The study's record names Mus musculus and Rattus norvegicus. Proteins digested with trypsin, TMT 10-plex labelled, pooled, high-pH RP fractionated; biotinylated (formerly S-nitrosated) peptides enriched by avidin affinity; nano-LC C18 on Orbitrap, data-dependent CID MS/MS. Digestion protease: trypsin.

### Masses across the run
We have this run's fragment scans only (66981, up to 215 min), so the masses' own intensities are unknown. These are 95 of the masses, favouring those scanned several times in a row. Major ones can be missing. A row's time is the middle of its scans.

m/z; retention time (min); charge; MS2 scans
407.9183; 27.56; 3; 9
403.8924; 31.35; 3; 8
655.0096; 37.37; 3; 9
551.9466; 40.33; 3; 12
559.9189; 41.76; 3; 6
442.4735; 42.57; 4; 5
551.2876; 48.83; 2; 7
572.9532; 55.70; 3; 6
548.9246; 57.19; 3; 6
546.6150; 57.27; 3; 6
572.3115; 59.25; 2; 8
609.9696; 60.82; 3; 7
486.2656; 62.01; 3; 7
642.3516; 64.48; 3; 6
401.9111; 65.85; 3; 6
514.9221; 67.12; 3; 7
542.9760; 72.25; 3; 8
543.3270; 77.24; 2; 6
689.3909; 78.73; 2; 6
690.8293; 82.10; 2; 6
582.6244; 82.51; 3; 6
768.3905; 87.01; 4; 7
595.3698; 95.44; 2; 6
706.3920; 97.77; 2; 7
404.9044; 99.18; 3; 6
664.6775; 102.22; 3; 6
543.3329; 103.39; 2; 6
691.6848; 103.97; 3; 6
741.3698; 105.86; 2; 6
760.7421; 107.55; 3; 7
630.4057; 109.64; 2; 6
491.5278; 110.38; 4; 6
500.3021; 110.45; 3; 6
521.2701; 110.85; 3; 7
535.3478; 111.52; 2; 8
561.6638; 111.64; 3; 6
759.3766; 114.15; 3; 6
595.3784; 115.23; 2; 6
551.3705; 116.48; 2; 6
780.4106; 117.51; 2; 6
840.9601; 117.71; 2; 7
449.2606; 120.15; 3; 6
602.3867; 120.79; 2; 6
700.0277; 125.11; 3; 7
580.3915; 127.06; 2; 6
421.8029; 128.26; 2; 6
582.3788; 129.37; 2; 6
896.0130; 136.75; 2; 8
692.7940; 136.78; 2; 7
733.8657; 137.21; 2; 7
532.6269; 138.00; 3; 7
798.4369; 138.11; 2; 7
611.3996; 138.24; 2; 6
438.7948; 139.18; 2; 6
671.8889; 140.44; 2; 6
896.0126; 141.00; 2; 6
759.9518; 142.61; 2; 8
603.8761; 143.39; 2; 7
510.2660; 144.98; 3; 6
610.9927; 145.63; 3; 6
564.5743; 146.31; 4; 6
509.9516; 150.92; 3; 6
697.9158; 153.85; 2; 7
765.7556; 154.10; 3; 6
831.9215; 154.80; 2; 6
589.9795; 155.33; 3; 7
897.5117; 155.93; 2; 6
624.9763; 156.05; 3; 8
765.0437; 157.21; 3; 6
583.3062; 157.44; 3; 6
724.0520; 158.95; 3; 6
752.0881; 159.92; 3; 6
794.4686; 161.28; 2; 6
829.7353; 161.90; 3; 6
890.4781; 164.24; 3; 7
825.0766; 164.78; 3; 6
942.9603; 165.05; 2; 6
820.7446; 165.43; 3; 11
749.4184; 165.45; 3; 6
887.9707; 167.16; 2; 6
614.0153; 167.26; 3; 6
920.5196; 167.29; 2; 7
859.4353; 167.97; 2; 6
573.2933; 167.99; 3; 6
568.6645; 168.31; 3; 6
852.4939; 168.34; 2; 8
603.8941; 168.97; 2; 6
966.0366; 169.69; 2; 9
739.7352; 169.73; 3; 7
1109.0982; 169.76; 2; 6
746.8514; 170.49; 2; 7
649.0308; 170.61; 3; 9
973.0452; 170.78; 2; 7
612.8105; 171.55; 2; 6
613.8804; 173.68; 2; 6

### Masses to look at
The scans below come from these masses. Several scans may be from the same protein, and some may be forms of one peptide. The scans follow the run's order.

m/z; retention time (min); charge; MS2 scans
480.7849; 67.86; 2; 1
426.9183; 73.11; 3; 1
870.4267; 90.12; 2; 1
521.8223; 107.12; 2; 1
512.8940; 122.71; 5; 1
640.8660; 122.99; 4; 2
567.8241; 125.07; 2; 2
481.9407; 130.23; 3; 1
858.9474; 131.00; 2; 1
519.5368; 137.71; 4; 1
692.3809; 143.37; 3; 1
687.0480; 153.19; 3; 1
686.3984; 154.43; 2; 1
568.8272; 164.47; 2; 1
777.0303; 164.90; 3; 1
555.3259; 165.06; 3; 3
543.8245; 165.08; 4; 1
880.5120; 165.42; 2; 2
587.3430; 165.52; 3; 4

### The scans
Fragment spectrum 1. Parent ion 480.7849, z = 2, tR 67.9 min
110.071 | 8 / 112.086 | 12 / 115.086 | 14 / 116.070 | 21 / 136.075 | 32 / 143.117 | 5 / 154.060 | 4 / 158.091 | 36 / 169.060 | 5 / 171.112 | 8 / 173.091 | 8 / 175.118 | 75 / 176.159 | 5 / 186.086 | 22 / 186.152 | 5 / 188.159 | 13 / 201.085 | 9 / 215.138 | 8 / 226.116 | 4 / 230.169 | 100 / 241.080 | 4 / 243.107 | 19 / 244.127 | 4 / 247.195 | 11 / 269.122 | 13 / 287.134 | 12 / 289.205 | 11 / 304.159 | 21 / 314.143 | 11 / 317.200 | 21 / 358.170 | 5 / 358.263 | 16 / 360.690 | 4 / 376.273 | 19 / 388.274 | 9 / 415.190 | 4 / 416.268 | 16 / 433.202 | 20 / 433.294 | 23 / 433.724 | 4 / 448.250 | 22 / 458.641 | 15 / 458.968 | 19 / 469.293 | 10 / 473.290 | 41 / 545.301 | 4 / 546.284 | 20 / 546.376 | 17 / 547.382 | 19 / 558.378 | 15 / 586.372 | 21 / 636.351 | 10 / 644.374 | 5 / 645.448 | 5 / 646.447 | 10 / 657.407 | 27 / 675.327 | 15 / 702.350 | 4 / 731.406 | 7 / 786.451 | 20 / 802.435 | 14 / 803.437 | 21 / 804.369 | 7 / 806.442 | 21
Explained peaks: 175.118 [y1] | 304.159 [y2] | 545.301 [y5] | 644.374 [y6] | 317.200 [b1] | 416.268 [b2] | 473.290 [b3] | 586.372 [b4] | 657.407 [b5] | 786.451 [b6] | 158.091 [y1-NH3] | 287.134 [y2-NH3] | 358.170 [y3-NH3] | 289.205 [a1] | 388.274 [a2] | 558.378 [a4] | 112.086 [Imm-R-NH3] | 230.169 [cleaved tag]
Best candidate: (tmt)-SVGLAER (98%)
Protein: Acyl-CoA dehydrogenase family member 11 (Acad11, B3DMA2, Rattus norvegicus)

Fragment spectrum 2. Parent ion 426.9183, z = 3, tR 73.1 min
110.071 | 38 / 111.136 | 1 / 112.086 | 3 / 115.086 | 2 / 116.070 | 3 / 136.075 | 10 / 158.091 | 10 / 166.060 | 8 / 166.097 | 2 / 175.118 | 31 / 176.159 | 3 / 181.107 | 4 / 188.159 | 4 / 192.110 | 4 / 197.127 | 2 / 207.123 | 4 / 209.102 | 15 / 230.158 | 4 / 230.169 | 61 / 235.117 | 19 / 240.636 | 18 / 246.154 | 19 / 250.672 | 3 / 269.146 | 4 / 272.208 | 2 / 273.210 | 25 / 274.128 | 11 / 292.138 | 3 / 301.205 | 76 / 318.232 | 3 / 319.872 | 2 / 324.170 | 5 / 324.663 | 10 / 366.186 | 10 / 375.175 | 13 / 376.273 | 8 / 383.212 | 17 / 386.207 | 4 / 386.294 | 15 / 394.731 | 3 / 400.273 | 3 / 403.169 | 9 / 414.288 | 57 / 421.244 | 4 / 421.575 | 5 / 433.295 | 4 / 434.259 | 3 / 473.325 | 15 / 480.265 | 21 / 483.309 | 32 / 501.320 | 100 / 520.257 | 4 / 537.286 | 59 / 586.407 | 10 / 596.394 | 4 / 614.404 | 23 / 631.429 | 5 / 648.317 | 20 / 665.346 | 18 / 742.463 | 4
Explained peaks: 175.118 [y1] | 246.154 [y2] | 383.212 [y3] | 192.110 [y3^2+] | 480.265 [y4] | 240.636 [y4^2+] | 537.286 [y5] | 269.146 [y5^2+] | 665.346 [y6] | 301.205 [b1] | 414.288 [b2] | 501.320 [b3] | 614.404 [b4] | 742.463 [b5] | 158.091 [y1-NH3] | 366.186 [y3-NH3] | 520.257 [y5-NH3] | 648.317 [y6-NH3] | 324.663 [y6-NH3^2+] | 483.309 [b3-H2O] | 596.394 [b4-H2O] | 273.210 [a1] | 386.294 [a2] | 473.325 [a3] | 586.407 [a4] | 421.244 [prec-NH3^3+] | 181.107 [int HA-CO] | 207.123 [int PH-CO] | 209.102 [int HA] | 235.117 [int PH] | 292.138 [int GPH] | 110.071 [Imm-H] | 112.086 [Imm-R-NH3] | 230.169 [cleaved tag] | 421.575 [prec-NH3^3+ 13C]
Best candidate: (tmt)-AISLQGPHAR (99%)
Protein: Growth/differentiation factor 15 (Gdf15, Q9Z0J6, Rattus norvegicus)

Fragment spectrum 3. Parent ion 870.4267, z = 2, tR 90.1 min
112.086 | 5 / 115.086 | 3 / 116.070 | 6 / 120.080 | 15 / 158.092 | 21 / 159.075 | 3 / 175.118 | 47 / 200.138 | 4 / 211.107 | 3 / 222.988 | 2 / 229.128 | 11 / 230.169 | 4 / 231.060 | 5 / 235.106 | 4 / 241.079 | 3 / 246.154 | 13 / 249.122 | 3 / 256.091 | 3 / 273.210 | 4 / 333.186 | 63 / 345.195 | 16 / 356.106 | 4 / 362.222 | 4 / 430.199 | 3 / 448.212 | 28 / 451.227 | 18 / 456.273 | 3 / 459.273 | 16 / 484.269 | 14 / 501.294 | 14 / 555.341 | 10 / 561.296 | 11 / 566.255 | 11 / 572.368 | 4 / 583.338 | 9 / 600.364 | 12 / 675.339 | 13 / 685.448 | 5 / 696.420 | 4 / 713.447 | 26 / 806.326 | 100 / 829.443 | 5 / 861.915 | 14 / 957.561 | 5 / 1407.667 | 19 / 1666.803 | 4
Explained peaks: -
Best candidate: unknown

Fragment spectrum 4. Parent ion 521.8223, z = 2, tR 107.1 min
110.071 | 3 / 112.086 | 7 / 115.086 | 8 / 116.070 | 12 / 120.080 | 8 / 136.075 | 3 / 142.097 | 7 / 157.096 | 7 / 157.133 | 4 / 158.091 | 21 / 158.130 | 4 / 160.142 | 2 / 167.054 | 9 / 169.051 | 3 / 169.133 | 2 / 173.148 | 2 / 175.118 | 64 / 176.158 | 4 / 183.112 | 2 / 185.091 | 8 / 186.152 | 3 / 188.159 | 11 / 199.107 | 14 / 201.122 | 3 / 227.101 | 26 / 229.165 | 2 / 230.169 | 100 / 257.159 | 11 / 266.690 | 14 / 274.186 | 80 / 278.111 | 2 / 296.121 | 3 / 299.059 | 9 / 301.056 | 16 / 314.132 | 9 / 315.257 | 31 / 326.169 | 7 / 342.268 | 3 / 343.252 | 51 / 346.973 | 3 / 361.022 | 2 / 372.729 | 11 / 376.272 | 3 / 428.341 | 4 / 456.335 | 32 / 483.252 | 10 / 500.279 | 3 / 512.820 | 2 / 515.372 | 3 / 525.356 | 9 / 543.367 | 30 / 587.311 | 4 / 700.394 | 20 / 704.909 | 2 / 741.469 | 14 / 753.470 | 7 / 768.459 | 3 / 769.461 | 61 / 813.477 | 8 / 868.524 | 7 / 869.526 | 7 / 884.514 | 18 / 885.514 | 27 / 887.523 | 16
Explained peaks: 175.118 [y1] | 274.186 [y2] | 500.279 [y4] | 587.311 [y5] | 700.394 [y6] | 343.252 [b1] | 456.335 [b2] | 543.367 [b3] | 769.461 [b5] | 868.524 [b6] | 158.091 [y1-NH3] | 257.159 [y2-NH3] | 483.252 [y4-NH3] | 525.356 [b3-H2O] | 315.257 [a1] | 428.341 [a2] | 515.372 [a3] | 741.469 [a5] | 512.820 [prec-H2O^2+] | 157.096 [int SP-CO] | 183.112 [int LS-H2O] | 185.091 [int SP] | 199.107 [int PE-CO] | 201.122 [int LS] | 227.101 [int PE] | 296.121 [int SPE-H2O] | 314.132 [int SPE] | 326.169 [int PEV] | 112.086 [Imm-R-NH3] | 230.169 [cleaved tag] | 869.526 [b6 13C]
Best candidate: (tmt)-ILSPEVR (98%)
Protein: Growth/differentiation factor 15 (Gdf15, Q9Z0J6, Rattus norvegicus)

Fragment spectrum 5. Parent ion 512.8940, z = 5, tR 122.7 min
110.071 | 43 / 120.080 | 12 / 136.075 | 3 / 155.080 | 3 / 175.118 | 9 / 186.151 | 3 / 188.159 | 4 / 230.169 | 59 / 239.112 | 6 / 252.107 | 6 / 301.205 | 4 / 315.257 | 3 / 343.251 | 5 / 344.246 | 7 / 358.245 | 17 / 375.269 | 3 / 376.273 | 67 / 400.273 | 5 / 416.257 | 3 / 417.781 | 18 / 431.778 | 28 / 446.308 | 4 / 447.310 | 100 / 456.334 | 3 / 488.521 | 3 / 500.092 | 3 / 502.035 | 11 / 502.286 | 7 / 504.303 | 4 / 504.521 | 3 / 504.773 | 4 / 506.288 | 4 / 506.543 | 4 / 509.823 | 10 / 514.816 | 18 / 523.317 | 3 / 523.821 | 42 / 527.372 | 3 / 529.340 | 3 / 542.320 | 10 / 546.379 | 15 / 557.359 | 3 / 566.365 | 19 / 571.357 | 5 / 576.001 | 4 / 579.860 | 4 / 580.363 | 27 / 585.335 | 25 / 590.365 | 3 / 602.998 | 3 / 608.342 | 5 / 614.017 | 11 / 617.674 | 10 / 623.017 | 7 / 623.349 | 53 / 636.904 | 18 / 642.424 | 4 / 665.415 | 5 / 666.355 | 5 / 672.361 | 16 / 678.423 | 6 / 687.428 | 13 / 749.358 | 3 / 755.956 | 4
Explained peaks: 376.273 [y1] | 447.310 [y2] | 546.379 [y3] | 301.205 [b1] | 358.245 [b3^2+] | 431.778 [b4^2+] | 523.821 [b6^2+] | 580.363 [b7^2+] | 636.904 [b8^2+] | 687.428 [b9^2+] | 755.956 [b10^2+] | 504.303 [b10^3+] | 542.320 [b11^3+] | 585.335 [b12^3+] | 623.349 [b13^3+] | 672.361 [b14^3+] | 514.816 [b6-H2O^2+] | 571.357 [b7-H2O^2+] | 678.423 [b9-H2O^2+] | 500.092 [prec-CH4SO^5+] | 239.112 [int TH] | 252.107 [int HN] | 110.071 [Imm-H] | 120.080 [Imm-F] | 230.169 [cleaved tag]
Best candidate: (tmt)-AGK(tmt)FPSLLTHNENM(ox)VAK(tmt) (99%)
Protein: Large ribosomal subunit protein uL1 (Rpl10a, P62907, Rattus norvegicus)

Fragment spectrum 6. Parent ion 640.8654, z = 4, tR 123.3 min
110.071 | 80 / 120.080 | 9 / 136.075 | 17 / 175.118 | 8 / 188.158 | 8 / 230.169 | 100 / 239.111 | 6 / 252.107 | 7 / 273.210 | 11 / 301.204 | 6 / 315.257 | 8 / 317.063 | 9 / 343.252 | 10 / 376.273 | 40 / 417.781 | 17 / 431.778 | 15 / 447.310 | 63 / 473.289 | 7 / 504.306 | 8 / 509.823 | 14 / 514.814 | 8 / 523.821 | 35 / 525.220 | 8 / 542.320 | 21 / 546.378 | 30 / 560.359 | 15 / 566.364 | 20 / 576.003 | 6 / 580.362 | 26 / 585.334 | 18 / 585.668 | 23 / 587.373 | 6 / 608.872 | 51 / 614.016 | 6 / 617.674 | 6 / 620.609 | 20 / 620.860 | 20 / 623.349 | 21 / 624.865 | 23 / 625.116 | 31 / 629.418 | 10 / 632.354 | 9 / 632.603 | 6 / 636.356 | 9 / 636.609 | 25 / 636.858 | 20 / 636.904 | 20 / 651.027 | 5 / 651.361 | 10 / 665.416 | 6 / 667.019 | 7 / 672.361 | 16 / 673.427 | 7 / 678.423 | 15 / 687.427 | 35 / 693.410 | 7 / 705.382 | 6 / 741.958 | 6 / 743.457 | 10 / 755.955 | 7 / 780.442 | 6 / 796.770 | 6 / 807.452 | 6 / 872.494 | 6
The same neutral mass as scan 5, at another charge. The peaks in common include scan 5's b10^3+, b11^3+, b12^3+, b13^3+, b14^3+, y1, y2 and y3.
Explained peaks: 376.273 [y1] | 447.310 [y2] | 546.378 [y3] | 693.410 [y4] | 807.452 [y5] | 301.204 [b1] | 431.778 [b4^2+] | 523.821 [b6^2+] | 580.362 [b7^2+] | 636.904 [b8^2+] | 687.427 [b9^2+] | 755.955 [b10^2+] | 504.306 [b10^3+] | 542.320 [b11^3+] | 585.334 [b12^3+] | 623.349 [b13^3+] | 672.361 [b14^3+] | 705.382 [b15^3+] | 629.418 [y4-CH4SO] | 743.457 [y5-CH4SO] | 872.494 [y6-CH4SO] | 514.814 [b6-H2O^2+] | 678.423 [b9-H2O^2+] | 273.210 [a1] | 624.865 [prec-CH4SO^4+] | 636.356 [prec-H2O^4+] | 636.609 [prec-NH3^4+] | 239.111 [int TH] | 252.107 [int HN] | 110.071 [Imm-H] | 120.080 [Imm-F] | 230.169 [cleaved tag] | 585.668 [b12^3+ 13C] | 625.116 [prec-CH4SO^4+ 13C] | 636.858 [prec-NH3^4+ 13C]
Best candidate: (tmt)-AGK(tmt)FPSLLTHNENM(ox)VAK(tmt) (99%)
Protein: Large ribosomal subunit protein uL1 (Rpl10a, P62907, Rattus norvegicus)

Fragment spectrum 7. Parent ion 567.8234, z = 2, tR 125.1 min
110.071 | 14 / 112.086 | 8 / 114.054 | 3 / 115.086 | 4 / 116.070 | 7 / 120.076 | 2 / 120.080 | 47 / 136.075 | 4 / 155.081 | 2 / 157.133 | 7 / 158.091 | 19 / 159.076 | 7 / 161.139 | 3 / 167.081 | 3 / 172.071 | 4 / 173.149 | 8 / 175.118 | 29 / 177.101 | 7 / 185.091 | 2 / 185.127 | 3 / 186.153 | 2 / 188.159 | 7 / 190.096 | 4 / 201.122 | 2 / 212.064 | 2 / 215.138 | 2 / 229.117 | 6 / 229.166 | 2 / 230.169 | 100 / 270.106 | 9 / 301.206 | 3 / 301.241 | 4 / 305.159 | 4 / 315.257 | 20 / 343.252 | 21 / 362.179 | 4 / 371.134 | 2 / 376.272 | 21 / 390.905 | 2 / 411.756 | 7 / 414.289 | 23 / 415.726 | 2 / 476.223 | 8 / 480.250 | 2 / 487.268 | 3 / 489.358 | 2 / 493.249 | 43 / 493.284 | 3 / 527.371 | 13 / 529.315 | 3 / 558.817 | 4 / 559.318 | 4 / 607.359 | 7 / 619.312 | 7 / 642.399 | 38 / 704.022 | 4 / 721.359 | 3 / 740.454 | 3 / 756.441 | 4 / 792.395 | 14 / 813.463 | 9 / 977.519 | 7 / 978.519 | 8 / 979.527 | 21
Explained peaks: 175.118 [y1] | 493.249 [y4] | 721.359 [y6] | 792.395 [y7] | 343.252 [b1] | 414.289 [b2] | 527.371 [b3] | 642.399 [b4] | 756.441 [b5] | 813.463 [b6] | 158.091 [y1-NH3] | 305.159 [y2-NH3] | 362.179 [y3-NH3] | 476.223 [y4-NH3] | 315.257 [a1] | 558.817 [prec-H2O^2+] | 157.133 [int AI-CO] | 172.071 [int NG] | 185.127 [int AI] | 201.122 [int ID-CO] | 229.117 [int ID] | 112.086 [Imm-R-NH3] | 120.080 [Imm-F] | 230.169 [cleaved tag] | 559.318 [prec-H2O^2+ 13C]
Best candidate: (tmt)-IAIDNGFR (99%)
Protein: 3-alpha-hydroxysteroid dehydrogenase (Akr1c9, P23457, Rattus norvegicus)

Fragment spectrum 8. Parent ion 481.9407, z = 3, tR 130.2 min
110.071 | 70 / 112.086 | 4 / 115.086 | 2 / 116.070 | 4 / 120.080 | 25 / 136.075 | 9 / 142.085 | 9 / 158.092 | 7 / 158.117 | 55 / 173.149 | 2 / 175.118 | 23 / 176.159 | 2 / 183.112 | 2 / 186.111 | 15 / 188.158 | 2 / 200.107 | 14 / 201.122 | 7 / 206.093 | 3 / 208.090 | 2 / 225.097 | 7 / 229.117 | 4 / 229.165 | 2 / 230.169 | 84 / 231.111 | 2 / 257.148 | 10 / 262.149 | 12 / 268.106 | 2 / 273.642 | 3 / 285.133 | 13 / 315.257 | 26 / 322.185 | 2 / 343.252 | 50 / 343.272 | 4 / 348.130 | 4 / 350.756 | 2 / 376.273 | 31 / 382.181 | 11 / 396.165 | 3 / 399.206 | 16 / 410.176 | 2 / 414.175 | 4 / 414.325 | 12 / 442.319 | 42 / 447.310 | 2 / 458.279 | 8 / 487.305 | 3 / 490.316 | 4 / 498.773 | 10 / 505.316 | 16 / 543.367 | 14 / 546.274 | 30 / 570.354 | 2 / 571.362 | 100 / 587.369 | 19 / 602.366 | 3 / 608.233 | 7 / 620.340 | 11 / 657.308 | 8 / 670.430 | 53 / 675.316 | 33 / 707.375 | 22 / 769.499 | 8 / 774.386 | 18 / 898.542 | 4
Explained peaks: 175.118 [y1] | 262.149 [y2] | 399.206 [y3] | 200.107 [y3^2+] | 546.274 [y4] | 273.642 [y4^2+] | 675.316 [y5] | 774.386 [y6] | 343.252 [b1] | 442.319 [b2] | 571.362 [b3] | 670.430 [b4] | 769.499 [b5] | 898.542 [b6] | 158.092 [y1-NH3] | 382.181 [y3-NH3] | 657.308 [y5-H2O] | 315.257 [a1] | 414.325 [a2] | 543.367 [a3] | 201.122 [int VE-CO] | 225.097 [int HS] | 229.117 [int VE] | 285.133 [int FH] | 396.165 [int EFH-H2O] | 414.175 [int EFH] | 110.071 [Imm-H] | 112.086 [Imm-R-NH3] | 120.080 [Imm-F] | 230.169 [cleaved tag]
Best candidate: (tmt)-LVEVVEFHSR (99%)
Protein: 40S small subunit processome assembly factor 1 (Fsaf1, Q3KRF3, Rattus norvegicus)

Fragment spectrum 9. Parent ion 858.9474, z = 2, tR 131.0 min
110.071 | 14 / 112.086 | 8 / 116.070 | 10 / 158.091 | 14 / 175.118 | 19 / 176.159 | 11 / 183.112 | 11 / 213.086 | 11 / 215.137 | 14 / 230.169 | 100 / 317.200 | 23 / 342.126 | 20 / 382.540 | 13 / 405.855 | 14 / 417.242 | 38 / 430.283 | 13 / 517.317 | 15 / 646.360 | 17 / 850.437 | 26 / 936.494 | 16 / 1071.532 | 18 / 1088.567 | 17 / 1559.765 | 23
Explained peaks: 175.118 [y1] | 417.242 [y3] | 1071.532 [y9] | 317.200 [b1] | 430.283 [b2] | 517.317 [b3] | 646.360 [b4] | 1088.567 [b8] | 158.091 [y1-NH3] | 850.437 [prec-NH3^2+] | 213.086 [int PD] | 342.126 [int PDE] | 112.086 [Imm-R-NH3] | 230.169 [cleaved tag]
Best candidate: (tmt)-SLSESQLNPDELR (99%)
Protein: Growth/differentiation factor 15 (Gdf15, Q9Z0J6, Rattus norvegicus)

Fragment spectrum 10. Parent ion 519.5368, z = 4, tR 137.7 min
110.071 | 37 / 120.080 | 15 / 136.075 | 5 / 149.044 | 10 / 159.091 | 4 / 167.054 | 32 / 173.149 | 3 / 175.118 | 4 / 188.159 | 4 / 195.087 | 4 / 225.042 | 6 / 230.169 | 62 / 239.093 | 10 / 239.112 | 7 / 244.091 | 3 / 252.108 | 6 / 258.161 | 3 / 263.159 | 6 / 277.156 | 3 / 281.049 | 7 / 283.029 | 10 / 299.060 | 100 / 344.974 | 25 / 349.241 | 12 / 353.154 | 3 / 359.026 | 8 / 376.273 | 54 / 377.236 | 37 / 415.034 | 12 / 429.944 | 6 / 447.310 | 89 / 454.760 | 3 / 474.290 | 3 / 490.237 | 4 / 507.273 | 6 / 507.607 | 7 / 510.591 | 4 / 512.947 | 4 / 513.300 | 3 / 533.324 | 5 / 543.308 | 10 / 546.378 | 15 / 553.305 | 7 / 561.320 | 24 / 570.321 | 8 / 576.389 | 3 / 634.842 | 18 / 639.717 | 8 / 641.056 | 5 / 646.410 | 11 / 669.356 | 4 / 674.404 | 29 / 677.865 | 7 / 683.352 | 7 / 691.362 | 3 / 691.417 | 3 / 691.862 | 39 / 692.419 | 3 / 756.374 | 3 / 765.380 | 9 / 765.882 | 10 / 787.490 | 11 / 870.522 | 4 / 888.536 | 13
Relative to scan 6, the neutral mass is about 485.31 Da lighter. Recurring here: that scan's y1, y2 and y3. Shifted by that mass, divided by the ion's charge: scan 6's b10^2+ to 513.300 (b7^2+ here).
Explained peaks: 376.273 [y1] | 447.310 [y2] | 546.378 [y3] | 377.236 [b1] | 474.290 [b2] | 561.320 [b3] | 674.404 [b4] | 787.490 [b5] | 888.536 [b6] | 513.300 [b7^2+] | 570.321 [b8^2+] | 634.842 [b9^2+] | 691.862 [b10^2+] | 765.380 [b11^2+] | 543.308 [b3-H2O] | 870.522 [b6-H2O] | 683.352 [b10-NH3^2+] | 756.374 [b11-H2O^2+] | 349.241 [a1] | 533.324 [a3] | 646.410 [a4] | 239.112 [int TH] | 244.091 [int NE] | 252.108 [int HN] | 353.154 [int THN] | 110.071 [Imm-H] | 120.080 [Imm-F] | 230.169 [cleaved tag] | 765.882 [b11^2+ 13C]
Best candidate: (tmt)-FPSLLTHNENM(ox)VAK(tmt) (99%)
Protein: Large ribosomal subunit protein uL1 (Rpl10a, P62907, Rattus norvegicus)

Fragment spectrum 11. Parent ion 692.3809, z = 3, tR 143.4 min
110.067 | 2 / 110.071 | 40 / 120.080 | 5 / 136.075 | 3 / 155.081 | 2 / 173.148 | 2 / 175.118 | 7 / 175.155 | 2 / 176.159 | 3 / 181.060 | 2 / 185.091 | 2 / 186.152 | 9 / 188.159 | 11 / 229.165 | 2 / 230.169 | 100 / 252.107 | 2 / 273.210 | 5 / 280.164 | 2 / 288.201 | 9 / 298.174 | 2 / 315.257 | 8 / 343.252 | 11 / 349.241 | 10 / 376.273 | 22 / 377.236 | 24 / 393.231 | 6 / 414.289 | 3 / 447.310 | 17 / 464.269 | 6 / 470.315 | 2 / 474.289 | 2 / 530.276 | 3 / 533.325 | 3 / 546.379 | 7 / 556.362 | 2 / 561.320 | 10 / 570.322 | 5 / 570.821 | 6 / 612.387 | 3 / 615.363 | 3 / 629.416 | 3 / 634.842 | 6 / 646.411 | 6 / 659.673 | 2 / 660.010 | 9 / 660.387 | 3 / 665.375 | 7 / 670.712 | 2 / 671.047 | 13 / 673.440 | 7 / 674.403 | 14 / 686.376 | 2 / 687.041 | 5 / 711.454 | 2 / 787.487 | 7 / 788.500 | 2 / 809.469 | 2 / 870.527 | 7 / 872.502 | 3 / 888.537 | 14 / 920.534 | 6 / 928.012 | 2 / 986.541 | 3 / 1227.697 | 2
The same neutral mass as scan 10, at another charge, but 6 min later. Recurring here: scan 10's b4, b5, b6, b8^2+, b9^2+, y1, y2 and y3.
Explained peaks: 376.273 [y1] | 447.310 [y2] | 546.379 [y3] | 377.236 [b1] | 474.289 [b2] | 561.320 [b3] | 674.403 [b4] | 787.487 [b5] | 888.537 [b6] | 570.322 [b8^2+] | 634.842 [b9^2+] | 629.416 [y4-CH4SO] | 872.502 [y6-CH4SO] | 986.541 [y7-CH4SO] | 870.527 [b6-H2O] | 349.241 [a1] | 533.325 [a3] | 646.411 [a4] | 671.047 [prec-CH4SO^3+] | 686.376 [prec-H2O^3+] | 280.164 [int PSL-H2O] | 298.174 [int PSL] | 110.071 [Imm-H] | 120.080 [Imm-F] | 230.169 [cleaved tag] | 570.821 [b8^2+ 13C]
Best candidate: (tmt)-FPSLLTHNENM(ox)VAK(tmt) (99%)
Protein: Large ribosomal subunit protein uL1 (Rpl10a, P62907, Rattus norvegicus)

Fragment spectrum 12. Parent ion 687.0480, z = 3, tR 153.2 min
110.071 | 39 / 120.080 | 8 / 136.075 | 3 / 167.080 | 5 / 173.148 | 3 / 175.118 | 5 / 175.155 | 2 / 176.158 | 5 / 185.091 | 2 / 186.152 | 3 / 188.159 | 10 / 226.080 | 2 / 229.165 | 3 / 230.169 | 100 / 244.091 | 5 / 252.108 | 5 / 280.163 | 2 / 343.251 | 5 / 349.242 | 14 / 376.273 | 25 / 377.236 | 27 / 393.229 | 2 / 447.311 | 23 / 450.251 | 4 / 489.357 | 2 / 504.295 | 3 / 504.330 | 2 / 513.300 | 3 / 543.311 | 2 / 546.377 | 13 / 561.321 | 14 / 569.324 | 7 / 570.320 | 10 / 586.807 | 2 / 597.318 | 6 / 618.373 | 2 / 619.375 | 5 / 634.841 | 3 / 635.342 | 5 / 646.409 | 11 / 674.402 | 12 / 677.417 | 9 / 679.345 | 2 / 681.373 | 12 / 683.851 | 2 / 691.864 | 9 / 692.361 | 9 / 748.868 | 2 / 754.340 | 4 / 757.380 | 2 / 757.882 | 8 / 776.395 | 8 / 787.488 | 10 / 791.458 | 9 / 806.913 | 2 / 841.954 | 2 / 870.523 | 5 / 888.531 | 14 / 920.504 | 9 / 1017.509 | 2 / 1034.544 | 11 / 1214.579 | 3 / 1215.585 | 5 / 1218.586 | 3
Compared with scan 10, the neutral mass is about 16.00 Da lighter. Recurring here: that scan's b6, b7^2+, b8^2+, b9^2+, b10^2+, y1, y2 and y3. Shifted by that mass, divided by the ion's charge: scan 10's b11^2+ to 757.380.
Explained peaks: 376.273 [y1] | 447.311 [y2] | 546.377 [y3] | 677.417 [y4] | 791.458 [y5] | 920.504 [y6] | 1034.544 [y7] | 841.954 [y13^2+] | 377.236 [b1] | 561.321 [b3] | 674.402 [b4] | 787.488 [b5] | 888.531 [b6] | 513.300 [b7^2+] | 570.320 [b8^2+] | 634.841 [b9^2+] | 691.864 [b10^2+] | 757.380 [b11^2+] | 806.913 [b12^2+] | 1017.509 [y7-NH3] | 543.311 [b3-H2O] | 870.523 [b6-H2O] | 504.295 [b7-H2O^2+] | 748.868 [b11-NH3^2+] | 349.242 [a1] | 646.409 [a4] | 681.373 [prec-NH3^3+] | 167.080 [int PS-H2O] | 185.091 [int PS] | 226.080 [int NE-H2O] | 244.091 [int NE] | 252.108 [int HN] | 110.071 [Imm-H] | 120.080 [Imm-F] | 230.169 [cleaved tag] | 692.361 [b10^2+ 13C]
Best candidate: (tmt)-FPSLLTHNENMVAK(tmt) (99%)
Protein: Large ribosomal subunit protein uL1 (Rpl10a, P62907, Rattus norvegicus)

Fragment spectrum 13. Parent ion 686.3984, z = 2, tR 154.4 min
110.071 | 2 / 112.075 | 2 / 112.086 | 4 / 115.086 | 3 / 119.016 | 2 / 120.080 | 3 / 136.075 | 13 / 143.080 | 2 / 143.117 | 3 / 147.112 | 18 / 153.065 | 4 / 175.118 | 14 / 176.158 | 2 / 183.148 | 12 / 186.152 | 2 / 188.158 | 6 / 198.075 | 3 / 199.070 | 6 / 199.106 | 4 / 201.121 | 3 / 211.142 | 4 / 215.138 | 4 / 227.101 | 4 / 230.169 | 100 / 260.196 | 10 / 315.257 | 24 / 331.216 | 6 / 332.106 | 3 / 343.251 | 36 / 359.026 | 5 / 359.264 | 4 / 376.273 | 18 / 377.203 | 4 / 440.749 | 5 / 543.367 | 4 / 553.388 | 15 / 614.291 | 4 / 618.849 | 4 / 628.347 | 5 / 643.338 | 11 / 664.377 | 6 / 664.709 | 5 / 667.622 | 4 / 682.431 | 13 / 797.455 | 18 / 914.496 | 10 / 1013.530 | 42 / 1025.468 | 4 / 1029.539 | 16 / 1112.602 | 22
Explained peaks: 175.118 [y1] | 1029.539 [y8] | 343.251 [b1] | 553.388 [b3] | 682.431 [b4] | 797.455 [b5] | 315.257 [a1] | 112.086 [Imm-R-NH3] | 230.169 [cleaved tag]
Best candidate: (tmt)-LIPEDMRIR (40%)
Protein: Tectonic-2 (Tctn2, Q3B7D3, Rattus norvegicus), if the peptide is right

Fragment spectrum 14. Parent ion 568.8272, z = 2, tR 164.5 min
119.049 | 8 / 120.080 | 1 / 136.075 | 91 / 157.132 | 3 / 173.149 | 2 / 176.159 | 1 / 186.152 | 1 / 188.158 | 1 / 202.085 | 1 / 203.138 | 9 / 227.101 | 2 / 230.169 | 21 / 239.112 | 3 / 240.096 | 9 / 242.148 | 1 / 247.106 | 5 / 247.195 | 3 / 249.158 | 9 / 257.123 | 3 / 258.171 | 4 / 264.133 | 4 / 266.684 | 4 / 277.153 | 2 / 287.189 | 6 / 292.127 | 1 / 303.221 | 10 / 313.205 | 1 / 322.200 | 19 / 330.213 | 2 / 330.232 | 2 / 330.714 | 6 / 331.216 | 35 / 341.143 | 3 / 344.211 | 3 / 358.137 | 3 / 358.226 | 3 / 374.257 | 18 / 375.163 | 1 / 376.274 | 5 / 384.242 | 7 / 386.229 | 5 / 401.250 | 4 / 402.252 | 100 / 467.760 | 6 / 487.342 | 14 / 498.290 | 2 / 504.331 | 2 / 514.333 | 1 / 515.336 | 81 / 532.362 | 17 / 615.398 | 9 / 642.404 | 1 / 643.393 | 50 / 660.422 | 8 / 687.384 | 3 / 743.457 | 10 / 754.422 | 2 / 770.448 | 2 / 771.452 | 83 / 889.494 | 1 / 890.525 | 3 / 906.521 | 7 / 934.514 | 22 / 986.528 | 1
Explained peaks: 203.138 [y2] | 331.216 [b1] | 402.252 [b2] | 515.336 [b3] | 643.393 [b4] | 771.452 [b5] | 934.514 [b6] | 384.242 [b2-H2O] | 754.422 [b5-NH3] | 303.221 [a1] | 374.257 [a2] | 487.342 [a3] | 615.398 [a4] | 743.457 [a5] | 906.521 [a6] | 242.148 [int LQ] | 249.158 [int YL-CO] | 257.123 [int QQ] | 264.133 [int QY-CO] | 277.153 [int YL] | 292.127 [int QY] | 136.075 [Imm-Y] | 230.169 [cleaved tag]
Best candidate: (tmt)-TALQQYLA (99%)
Protein: Armadillo repeat-containing protein 8 (Armc8, Q9DBR3, Mus musculus)

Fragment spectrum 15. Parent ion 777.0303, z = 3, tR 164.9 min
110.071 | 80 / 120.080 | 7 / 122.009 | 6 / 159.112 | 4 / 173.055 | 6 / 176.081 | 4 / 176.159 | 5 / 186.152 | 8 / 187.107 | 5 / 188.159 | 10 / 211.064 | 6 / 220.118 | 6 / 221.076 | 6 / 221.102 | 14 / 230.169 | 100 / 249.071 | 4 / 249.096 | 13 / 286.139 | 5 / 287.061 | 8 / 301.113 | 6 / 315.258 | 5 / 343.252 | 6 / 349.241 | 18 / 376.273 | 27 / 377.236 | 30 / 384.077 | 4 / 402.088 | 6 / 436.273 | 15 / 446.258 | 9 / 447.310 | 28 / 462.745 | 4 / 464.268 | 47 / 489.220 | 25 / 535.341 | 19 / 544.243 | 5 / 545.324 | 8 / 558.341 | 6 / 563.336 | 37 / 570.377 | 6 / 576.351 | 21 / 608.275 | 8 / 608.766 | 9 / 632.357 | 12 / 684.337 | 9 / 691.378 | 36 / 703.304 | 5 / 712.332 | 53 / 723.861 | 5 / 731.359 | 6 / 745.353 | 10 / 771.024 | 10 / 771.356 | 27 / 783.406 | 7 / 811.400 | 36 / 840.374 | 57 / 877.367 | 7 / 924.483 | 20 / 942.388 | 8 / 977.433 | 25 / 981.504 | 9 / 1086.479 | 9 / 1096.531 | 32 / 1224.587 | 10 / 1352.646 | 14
Explained peaks: 376.273 [y1] | 447.310 [y2] | 576.351 [y3] | 691.378 [y4] | 840.374 [y5] | 977.433 [y6] | 489.220 [y6^2+] | 703.304 [y10^2+] | 377.236 [b1] | 464.268 [b2] | 563.336 [b3] | 712.332 [b4] | 811.400 [b5] | 924.483 [b6] | 981.504 [b7] | 1096.531 [b8] | 1224.587 [b9] | 1352.646 [b10] | 745.353 [b11^2+] | 877.367 [b13^2+] | 558.341 [y3-H2O] | 544.243 [y7-H2O^2+] | 608.275 [y8-H2O^2+] | 608.766 [y8-NH3^2+] | 446.258 [b2-H2O] | 545.324 [b3-H2O] | 349.241 [a1] | 436.273 [a2] | 535.341 [a3] | 684.337 [a4] | 783.406 [a5] | 771.024 [prec-H2O^3+] | 771.356 [prec-NH3^3+] | 159.112 [int SV-CO] | 173.055 [int GD] | 187.107 [int SV] | 221.076 [int VC(mmts)-CO] | 249.071 [int VC(mmts)] | 286.139 [int LGD] | 287.061 [int HC(mmts)] | 301.113 [int GDQ] | 402.088 [int HC(mmts)D] | 110.071 [Imm-H] | 120.080 [Imm-F] | 230.169 [cleaved tag]
Best candidate: (tmt)-FSVC(mmts)VLGDQQHC(mmts)DEAK(tmt) (99%)
Protein: Large ribosomal subunit protein uL1 (Rpl10a, P62907, Rattus norvegicus)

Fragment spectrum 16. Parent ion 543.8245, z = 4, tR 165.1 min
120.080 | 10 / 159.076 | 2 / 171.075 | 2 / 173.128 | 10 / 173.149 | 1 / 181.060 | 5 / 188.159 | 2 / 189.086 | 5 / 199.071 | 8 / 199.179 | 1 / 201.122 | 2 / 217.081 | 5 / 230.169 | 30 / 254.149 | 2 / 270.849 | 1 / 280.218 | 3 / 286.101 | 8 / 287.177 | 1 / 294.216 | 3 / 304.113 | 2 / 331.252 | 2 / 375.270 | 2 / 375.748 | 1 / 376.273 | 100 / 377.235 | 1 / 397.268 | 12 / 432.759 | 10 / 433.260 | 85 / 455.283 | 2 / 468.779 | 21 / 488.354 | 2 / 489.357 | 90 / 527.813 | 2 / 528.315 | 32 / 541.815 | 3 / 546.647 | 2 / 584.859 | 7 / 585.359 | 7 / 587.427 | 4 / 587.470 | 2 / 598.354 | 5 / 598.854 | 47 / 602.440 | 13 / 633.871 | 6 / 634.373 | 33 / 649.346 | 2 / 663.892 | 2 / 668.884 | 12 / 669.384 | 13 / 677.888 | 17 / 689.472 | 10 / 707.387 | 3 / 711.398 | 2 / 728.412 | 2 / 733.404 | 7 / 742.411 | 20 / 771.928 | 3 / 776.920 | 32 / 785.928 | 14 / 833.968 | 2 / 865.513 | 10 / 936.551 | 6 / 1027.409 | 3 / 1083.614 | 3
Explained peaks: 376.273 [y1] | 489.357 [y2] | 602.440 [y3] | 689.472 [y4] | 587.427 [b1] | 294.216 [b1^2+] | 375.748 [b2^2+] | 865.513 [b3] | 433.260 [b3^2+] | 936.551 [b4] | 468.779 [b4^2+] | 1083.614 [b5] | 598.854 [b6^2+] | 634.373 [b7^2+] | 677.888 [b8^2+] | 742.411 [b9^2+] | 785.928 [b10^2+] | 668.884 [b8-H2O^2+] | 733.404 [b9-H2O^2+] | 776.920 [b10-H2O^2+] | 159.076 [int AS] | 173.128 [int SL-CO] | 189.086 [int SE-CO] | 199.071 [int SE-H2O] | 201.122 [int SL] | 217.081 [int SE] | 286.101 [int SES-H2O] | 304.113 [int SES] | 120.080 [Imm-F] | 230.169 [cleaved tag] | 669.384 [b8-H2O^2+ 13C]
Best candidate: (tmt)-K(tmt)YDAFLASESLIK(tmt) (99%)
Protein: Large ribosomal subunit protein uL1 (Rpl10a, P62907, Rattus norvegicus)

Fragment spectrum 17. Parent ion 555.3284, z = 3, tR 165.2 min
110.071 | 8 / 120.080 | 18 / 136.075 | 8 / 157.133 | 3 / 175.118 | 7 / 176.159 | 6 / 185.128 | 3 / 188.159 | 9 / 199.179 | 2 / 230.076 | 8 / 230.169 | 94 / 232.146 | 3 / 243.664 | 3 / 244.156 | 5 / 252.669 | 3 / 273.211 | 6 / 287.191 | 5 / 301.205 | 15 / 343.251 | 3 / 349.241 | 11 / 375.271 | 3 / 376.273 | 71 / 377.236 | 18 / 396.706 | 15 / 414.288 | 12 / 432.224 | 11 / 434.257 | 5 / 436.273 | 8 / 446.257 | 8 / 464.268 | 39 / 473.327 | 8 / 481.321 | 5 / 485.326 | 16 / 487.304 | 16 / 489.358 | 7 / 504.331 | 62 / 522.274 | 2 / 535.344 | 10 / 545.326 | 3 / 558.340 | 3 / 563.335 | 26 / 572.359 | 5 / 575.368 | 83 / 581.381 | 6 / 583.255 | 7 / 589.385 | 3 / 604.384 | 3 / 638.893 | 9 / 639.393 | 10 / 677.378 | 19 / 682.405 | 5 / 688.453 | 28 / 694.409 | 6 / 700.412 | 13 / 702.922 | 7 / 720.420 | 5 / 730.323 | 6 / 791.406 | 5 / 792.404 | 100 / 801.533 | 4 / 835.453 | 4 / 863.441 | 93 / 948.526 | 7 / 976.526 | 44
Explained peaks: 376.273 [y1] | 504.331 [y2] | 252.669 [y2^2+] | 575.368 [y3] | 688.453 [y4] | 801.533 [y5] | 377.236 [b1] | 464.268 [b2] | 563.335 [b3] | 677.378 [b4] | 792.404 [b5] | 863.441 [b6] | 976.526 [b7] | 487.304 [y2-NH3] | 244.156 [y2-NH3^2+] | 558.340 [y3-NH3] | 446.257 [b2-H2O] | 545.326 [b3-H2O] | 349.241 [a1] | 436.273 [a2] | 535.344 [a3] | 948.526 [a7] | 157.133 [int AL-CO] | 185.128 [int AL] | 230.076 [int ND] | 120.080 [Imm-F] | 230.169 [cleaved tag]
Best candidate: (tmt)-FSVNDALLAQK(tmt) (99%)
Protein: Interferon gamma inducible protein, isoform CRA_a (Ifi47, A6HDU9, Rattus norvegicus)

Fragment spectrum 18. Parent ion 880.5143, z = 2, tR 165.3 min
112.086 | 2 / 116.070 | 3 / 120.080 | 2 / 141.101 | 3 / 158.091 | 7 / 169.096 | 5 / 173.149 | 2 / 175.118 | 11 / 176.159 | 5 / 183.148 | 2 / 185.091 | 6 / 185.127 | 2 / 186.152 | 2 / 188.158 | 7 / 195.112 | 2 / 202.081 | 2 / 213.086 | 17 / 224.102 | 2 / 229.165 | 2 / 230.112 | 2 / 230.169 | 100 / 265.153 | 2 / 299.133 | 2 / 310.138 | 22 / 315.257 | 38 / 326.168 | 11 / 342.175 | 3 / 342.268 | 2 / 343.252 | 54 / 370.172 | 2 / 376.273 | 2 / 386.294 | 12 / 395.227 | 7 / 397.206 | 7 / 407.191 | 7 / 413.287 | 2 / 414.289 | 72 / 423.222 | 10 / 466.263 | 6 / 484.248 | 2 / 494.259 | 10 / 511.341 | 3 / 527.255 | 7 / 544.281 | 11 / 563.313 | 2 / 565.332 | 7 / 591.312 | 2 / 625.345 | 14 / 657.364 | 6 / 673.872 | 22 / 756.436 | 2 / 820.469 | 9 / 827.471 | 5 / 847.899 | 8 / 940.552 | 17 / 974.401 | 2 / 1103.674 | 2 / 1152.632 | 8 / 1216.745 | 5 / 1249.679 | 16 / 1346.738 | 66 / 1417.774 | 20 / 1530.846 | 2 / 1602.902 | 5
Explained peaks: 175.118 [y1] | 544.281 [y6] | 657.364 [y7] | 756.436 [y8] | 827.471 [y9] | 940.552 [y10] | 1152.632 [y12] | 1249.679 [y13] | 625.345 [y13^2+] | 1346.738 [y14] | 673.872 [y14^2+] | 1417.774 [y15] | 343.252 [b1] | 414.289 [b2] | 511.341 [b3] | 820.469 [b6] | 1216.745 [b10] | 158.091 [y1-NH3] | 527.255 [y6-NH3] | 315.257 [a1] | 386.294 [a2] | 141.101 [int AP-CO] | 169.096 [int AP] | 185.091 [int PS] | 185.127 [int LA] | 195.112 [int PP] | 202.081 [int SGG] | 213.086 [int PD] | 299.133 [int PSGG] | 310.138 [int PPD] | 326.168 [int PDL] | 370.172 [int PSGGA] | 397.206 [int PDLA] | 407.191 [int PPPD] | 423.222 [int PPDL] | 494.259 [int PPDLA] | 591.312 [int PPPDLA] | 112.086 [Imm-R-NH3] | 230.169 [cleaved tag]
Best candidate: (tmt)-LAPPPDLAVLPSGGAR (99%)
Protein: Growth/differentiation factor 15 (Gdf15, Q9Z0J6, Rattus norvegicus)

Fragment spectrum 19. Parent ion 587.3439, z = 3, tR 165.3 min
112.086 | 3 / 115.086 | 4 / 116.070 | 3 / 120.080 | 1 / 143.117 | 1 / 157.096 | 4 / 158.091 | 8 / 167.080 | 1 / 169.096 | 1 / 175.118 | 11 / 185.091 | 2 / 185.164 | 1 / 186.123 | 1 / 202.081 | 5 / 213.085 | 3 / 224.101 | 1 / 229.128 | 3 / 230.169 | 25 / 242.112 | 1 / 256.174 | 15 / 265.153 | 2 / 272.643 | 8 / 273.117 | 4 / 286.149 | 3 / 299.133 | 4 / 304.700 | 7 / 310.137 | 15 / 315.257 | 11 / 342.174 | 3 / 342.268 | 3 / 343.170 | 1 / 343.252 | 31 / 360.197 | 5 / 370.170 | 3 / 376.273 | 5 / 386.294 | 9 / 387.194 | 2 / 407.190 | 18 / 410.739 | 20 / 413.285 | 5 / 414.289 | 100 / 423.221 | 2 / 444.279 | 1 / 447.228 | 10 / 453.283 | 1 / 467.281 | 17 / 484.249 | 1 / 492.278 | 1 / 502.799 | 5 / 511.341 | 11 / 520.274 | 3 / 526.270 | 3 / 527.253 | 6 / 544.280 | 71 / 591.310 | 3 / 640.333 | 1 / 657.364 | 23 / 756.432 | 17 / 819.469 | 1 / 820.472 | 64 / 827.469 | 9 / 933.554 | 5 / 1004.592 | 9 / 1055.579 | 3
Same neutral mass as scan 18, in a different charge state and at about the same time. Recurring here: scan 18's b2, b3, b6, y1, y6, y7, y8 and y9.
Explained peaks: 175.118 [y1] | 360.197 [y4] | 447.228 [y5] | 544.280 [y6] | 272.643 [y6^2+] | 657.364 [y7] | 756.432 [y8] | 827.469 [y9] | 1055.579 [y11] | 343.252 [b1] | 414.289 [b2] | 511.341 [b3] | 820.472 [b6] | 933.554 [b7] | 1004.592 [b8] | 158.091 [y1-NH3] | 229.128 [y2-NH3] | 286.149 [y3-NH3] | 343.170 [y4-NH3] | 526.270 [y6-H2O] | 527.253 [y6-NH3] | 640.333 [y7-NH3] | 315.257 [a1] | 386.294 [a2] | 157.096 [int PS-CO] | 167.080 [int PS-H2O] | 169.096 [int AP] | 185.091 [int PS] | 202.081 [int SGG] | 213.085 [int PD] | 224.101 [int PSG-H2O] | 242.112 [int PSG] | 273.117 [int SGGA] | 299.133 [int PSGG] | 310.137 [int PPD] | 370.170 [int PSGGA] | 407.190 [int PPPD] | 423.221 [int PPDL] | 520.274 [int PPPDL] | 591.310 [int PPPDLA] | 112.086 [Imm-R-NH3] | 230.169 [cleaved tag]
Best candidate: (tmt)-LAPPPDLAVLPSGGAR (99%)
Protein: Growth/differentiation factor 15 (Gdf15, Q9Z0J6, Rattus norvegicus)

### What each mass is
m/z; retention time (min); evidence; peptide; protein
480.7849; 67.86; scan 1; (tmt)-SVGLAER; Acad11
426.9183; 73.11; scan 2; (tmt)-AISLQGPHAR; Gdf15
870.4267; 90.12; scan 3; unknown; -
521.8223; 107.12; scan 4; (tmt)-ILSPEVR; Gdf15
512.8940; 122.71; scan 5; (tmt)-AGK(tmt)FPSLLTHNENM(ox)VAK(tmt); Rpl10a
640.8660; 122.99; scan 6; (tmt)-AGK(tmt)FPSLLTHNENM(ox)VAK(tmt); Rpl10a
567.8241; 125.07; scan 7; (tmt)-IAIDNGFR; Akr1c9
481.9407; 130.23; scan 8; (tmt)-LVEVVEFHSR; Fsaf1
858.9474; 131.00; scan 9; (tmt)-SLSESQLNPDELR; Gdf15
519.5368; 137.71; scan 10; (tmt)-FPSLLTHNENM(ox)VAK(tmt); Rpl10a
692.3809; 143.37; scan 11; (tmt)-FPSLLTHNENM(ox)VAK(tmt); Rpl10a
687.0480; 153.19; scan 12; (tmt)-FPSLLTHNENMVAK(tmt); Rpl10a
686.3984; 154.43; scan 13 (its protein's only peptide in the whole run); (tmt)-LIPEDMRIR (only a guess); Tctn2, if the peptide is right (rests on one peptide)
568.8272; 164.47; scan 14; (tmt)-TALQQYLA; Armc8
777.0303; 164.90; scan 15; (tmt)-FSVC(mmts)VLGDQQHC(mmts)DEAK(tmt); Rpl10a
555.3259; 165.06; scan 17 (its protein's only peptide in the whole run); (tmt)-FSVNDALLAQK(tmt); Ifi47 (rests on one peptide)
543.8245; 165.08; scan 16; (tmt)-K(tmt)YDAFLASESLIK(tmt); Rpl10a
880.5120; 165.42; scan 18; (tmt)-LAPPPDLAVLPSGGAR; Gdf15
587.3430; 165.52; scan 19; (tmt)-LAPPPDLAVLPSGGAR; Gdf15

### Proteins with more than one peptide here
- Scans 2, 4, 9, 18 and 19: 4 peptides of Growth/differentiation factor 15 (Gdf15, Q9Z0J6, Rattus norvegicus). These scans cover residues 46-58, 89-95, 144-153 and 159-174 of its 303 residues.
- Scans 5, 6, 10, 11, 12, 15 and 16: 4 peptides of Large ribosomal subunit protein uL1 (Rpl10a, P62907, Rattus norvegicus). These scans cover residues 63-78, 106-118 and 131-147 of its 217 residues.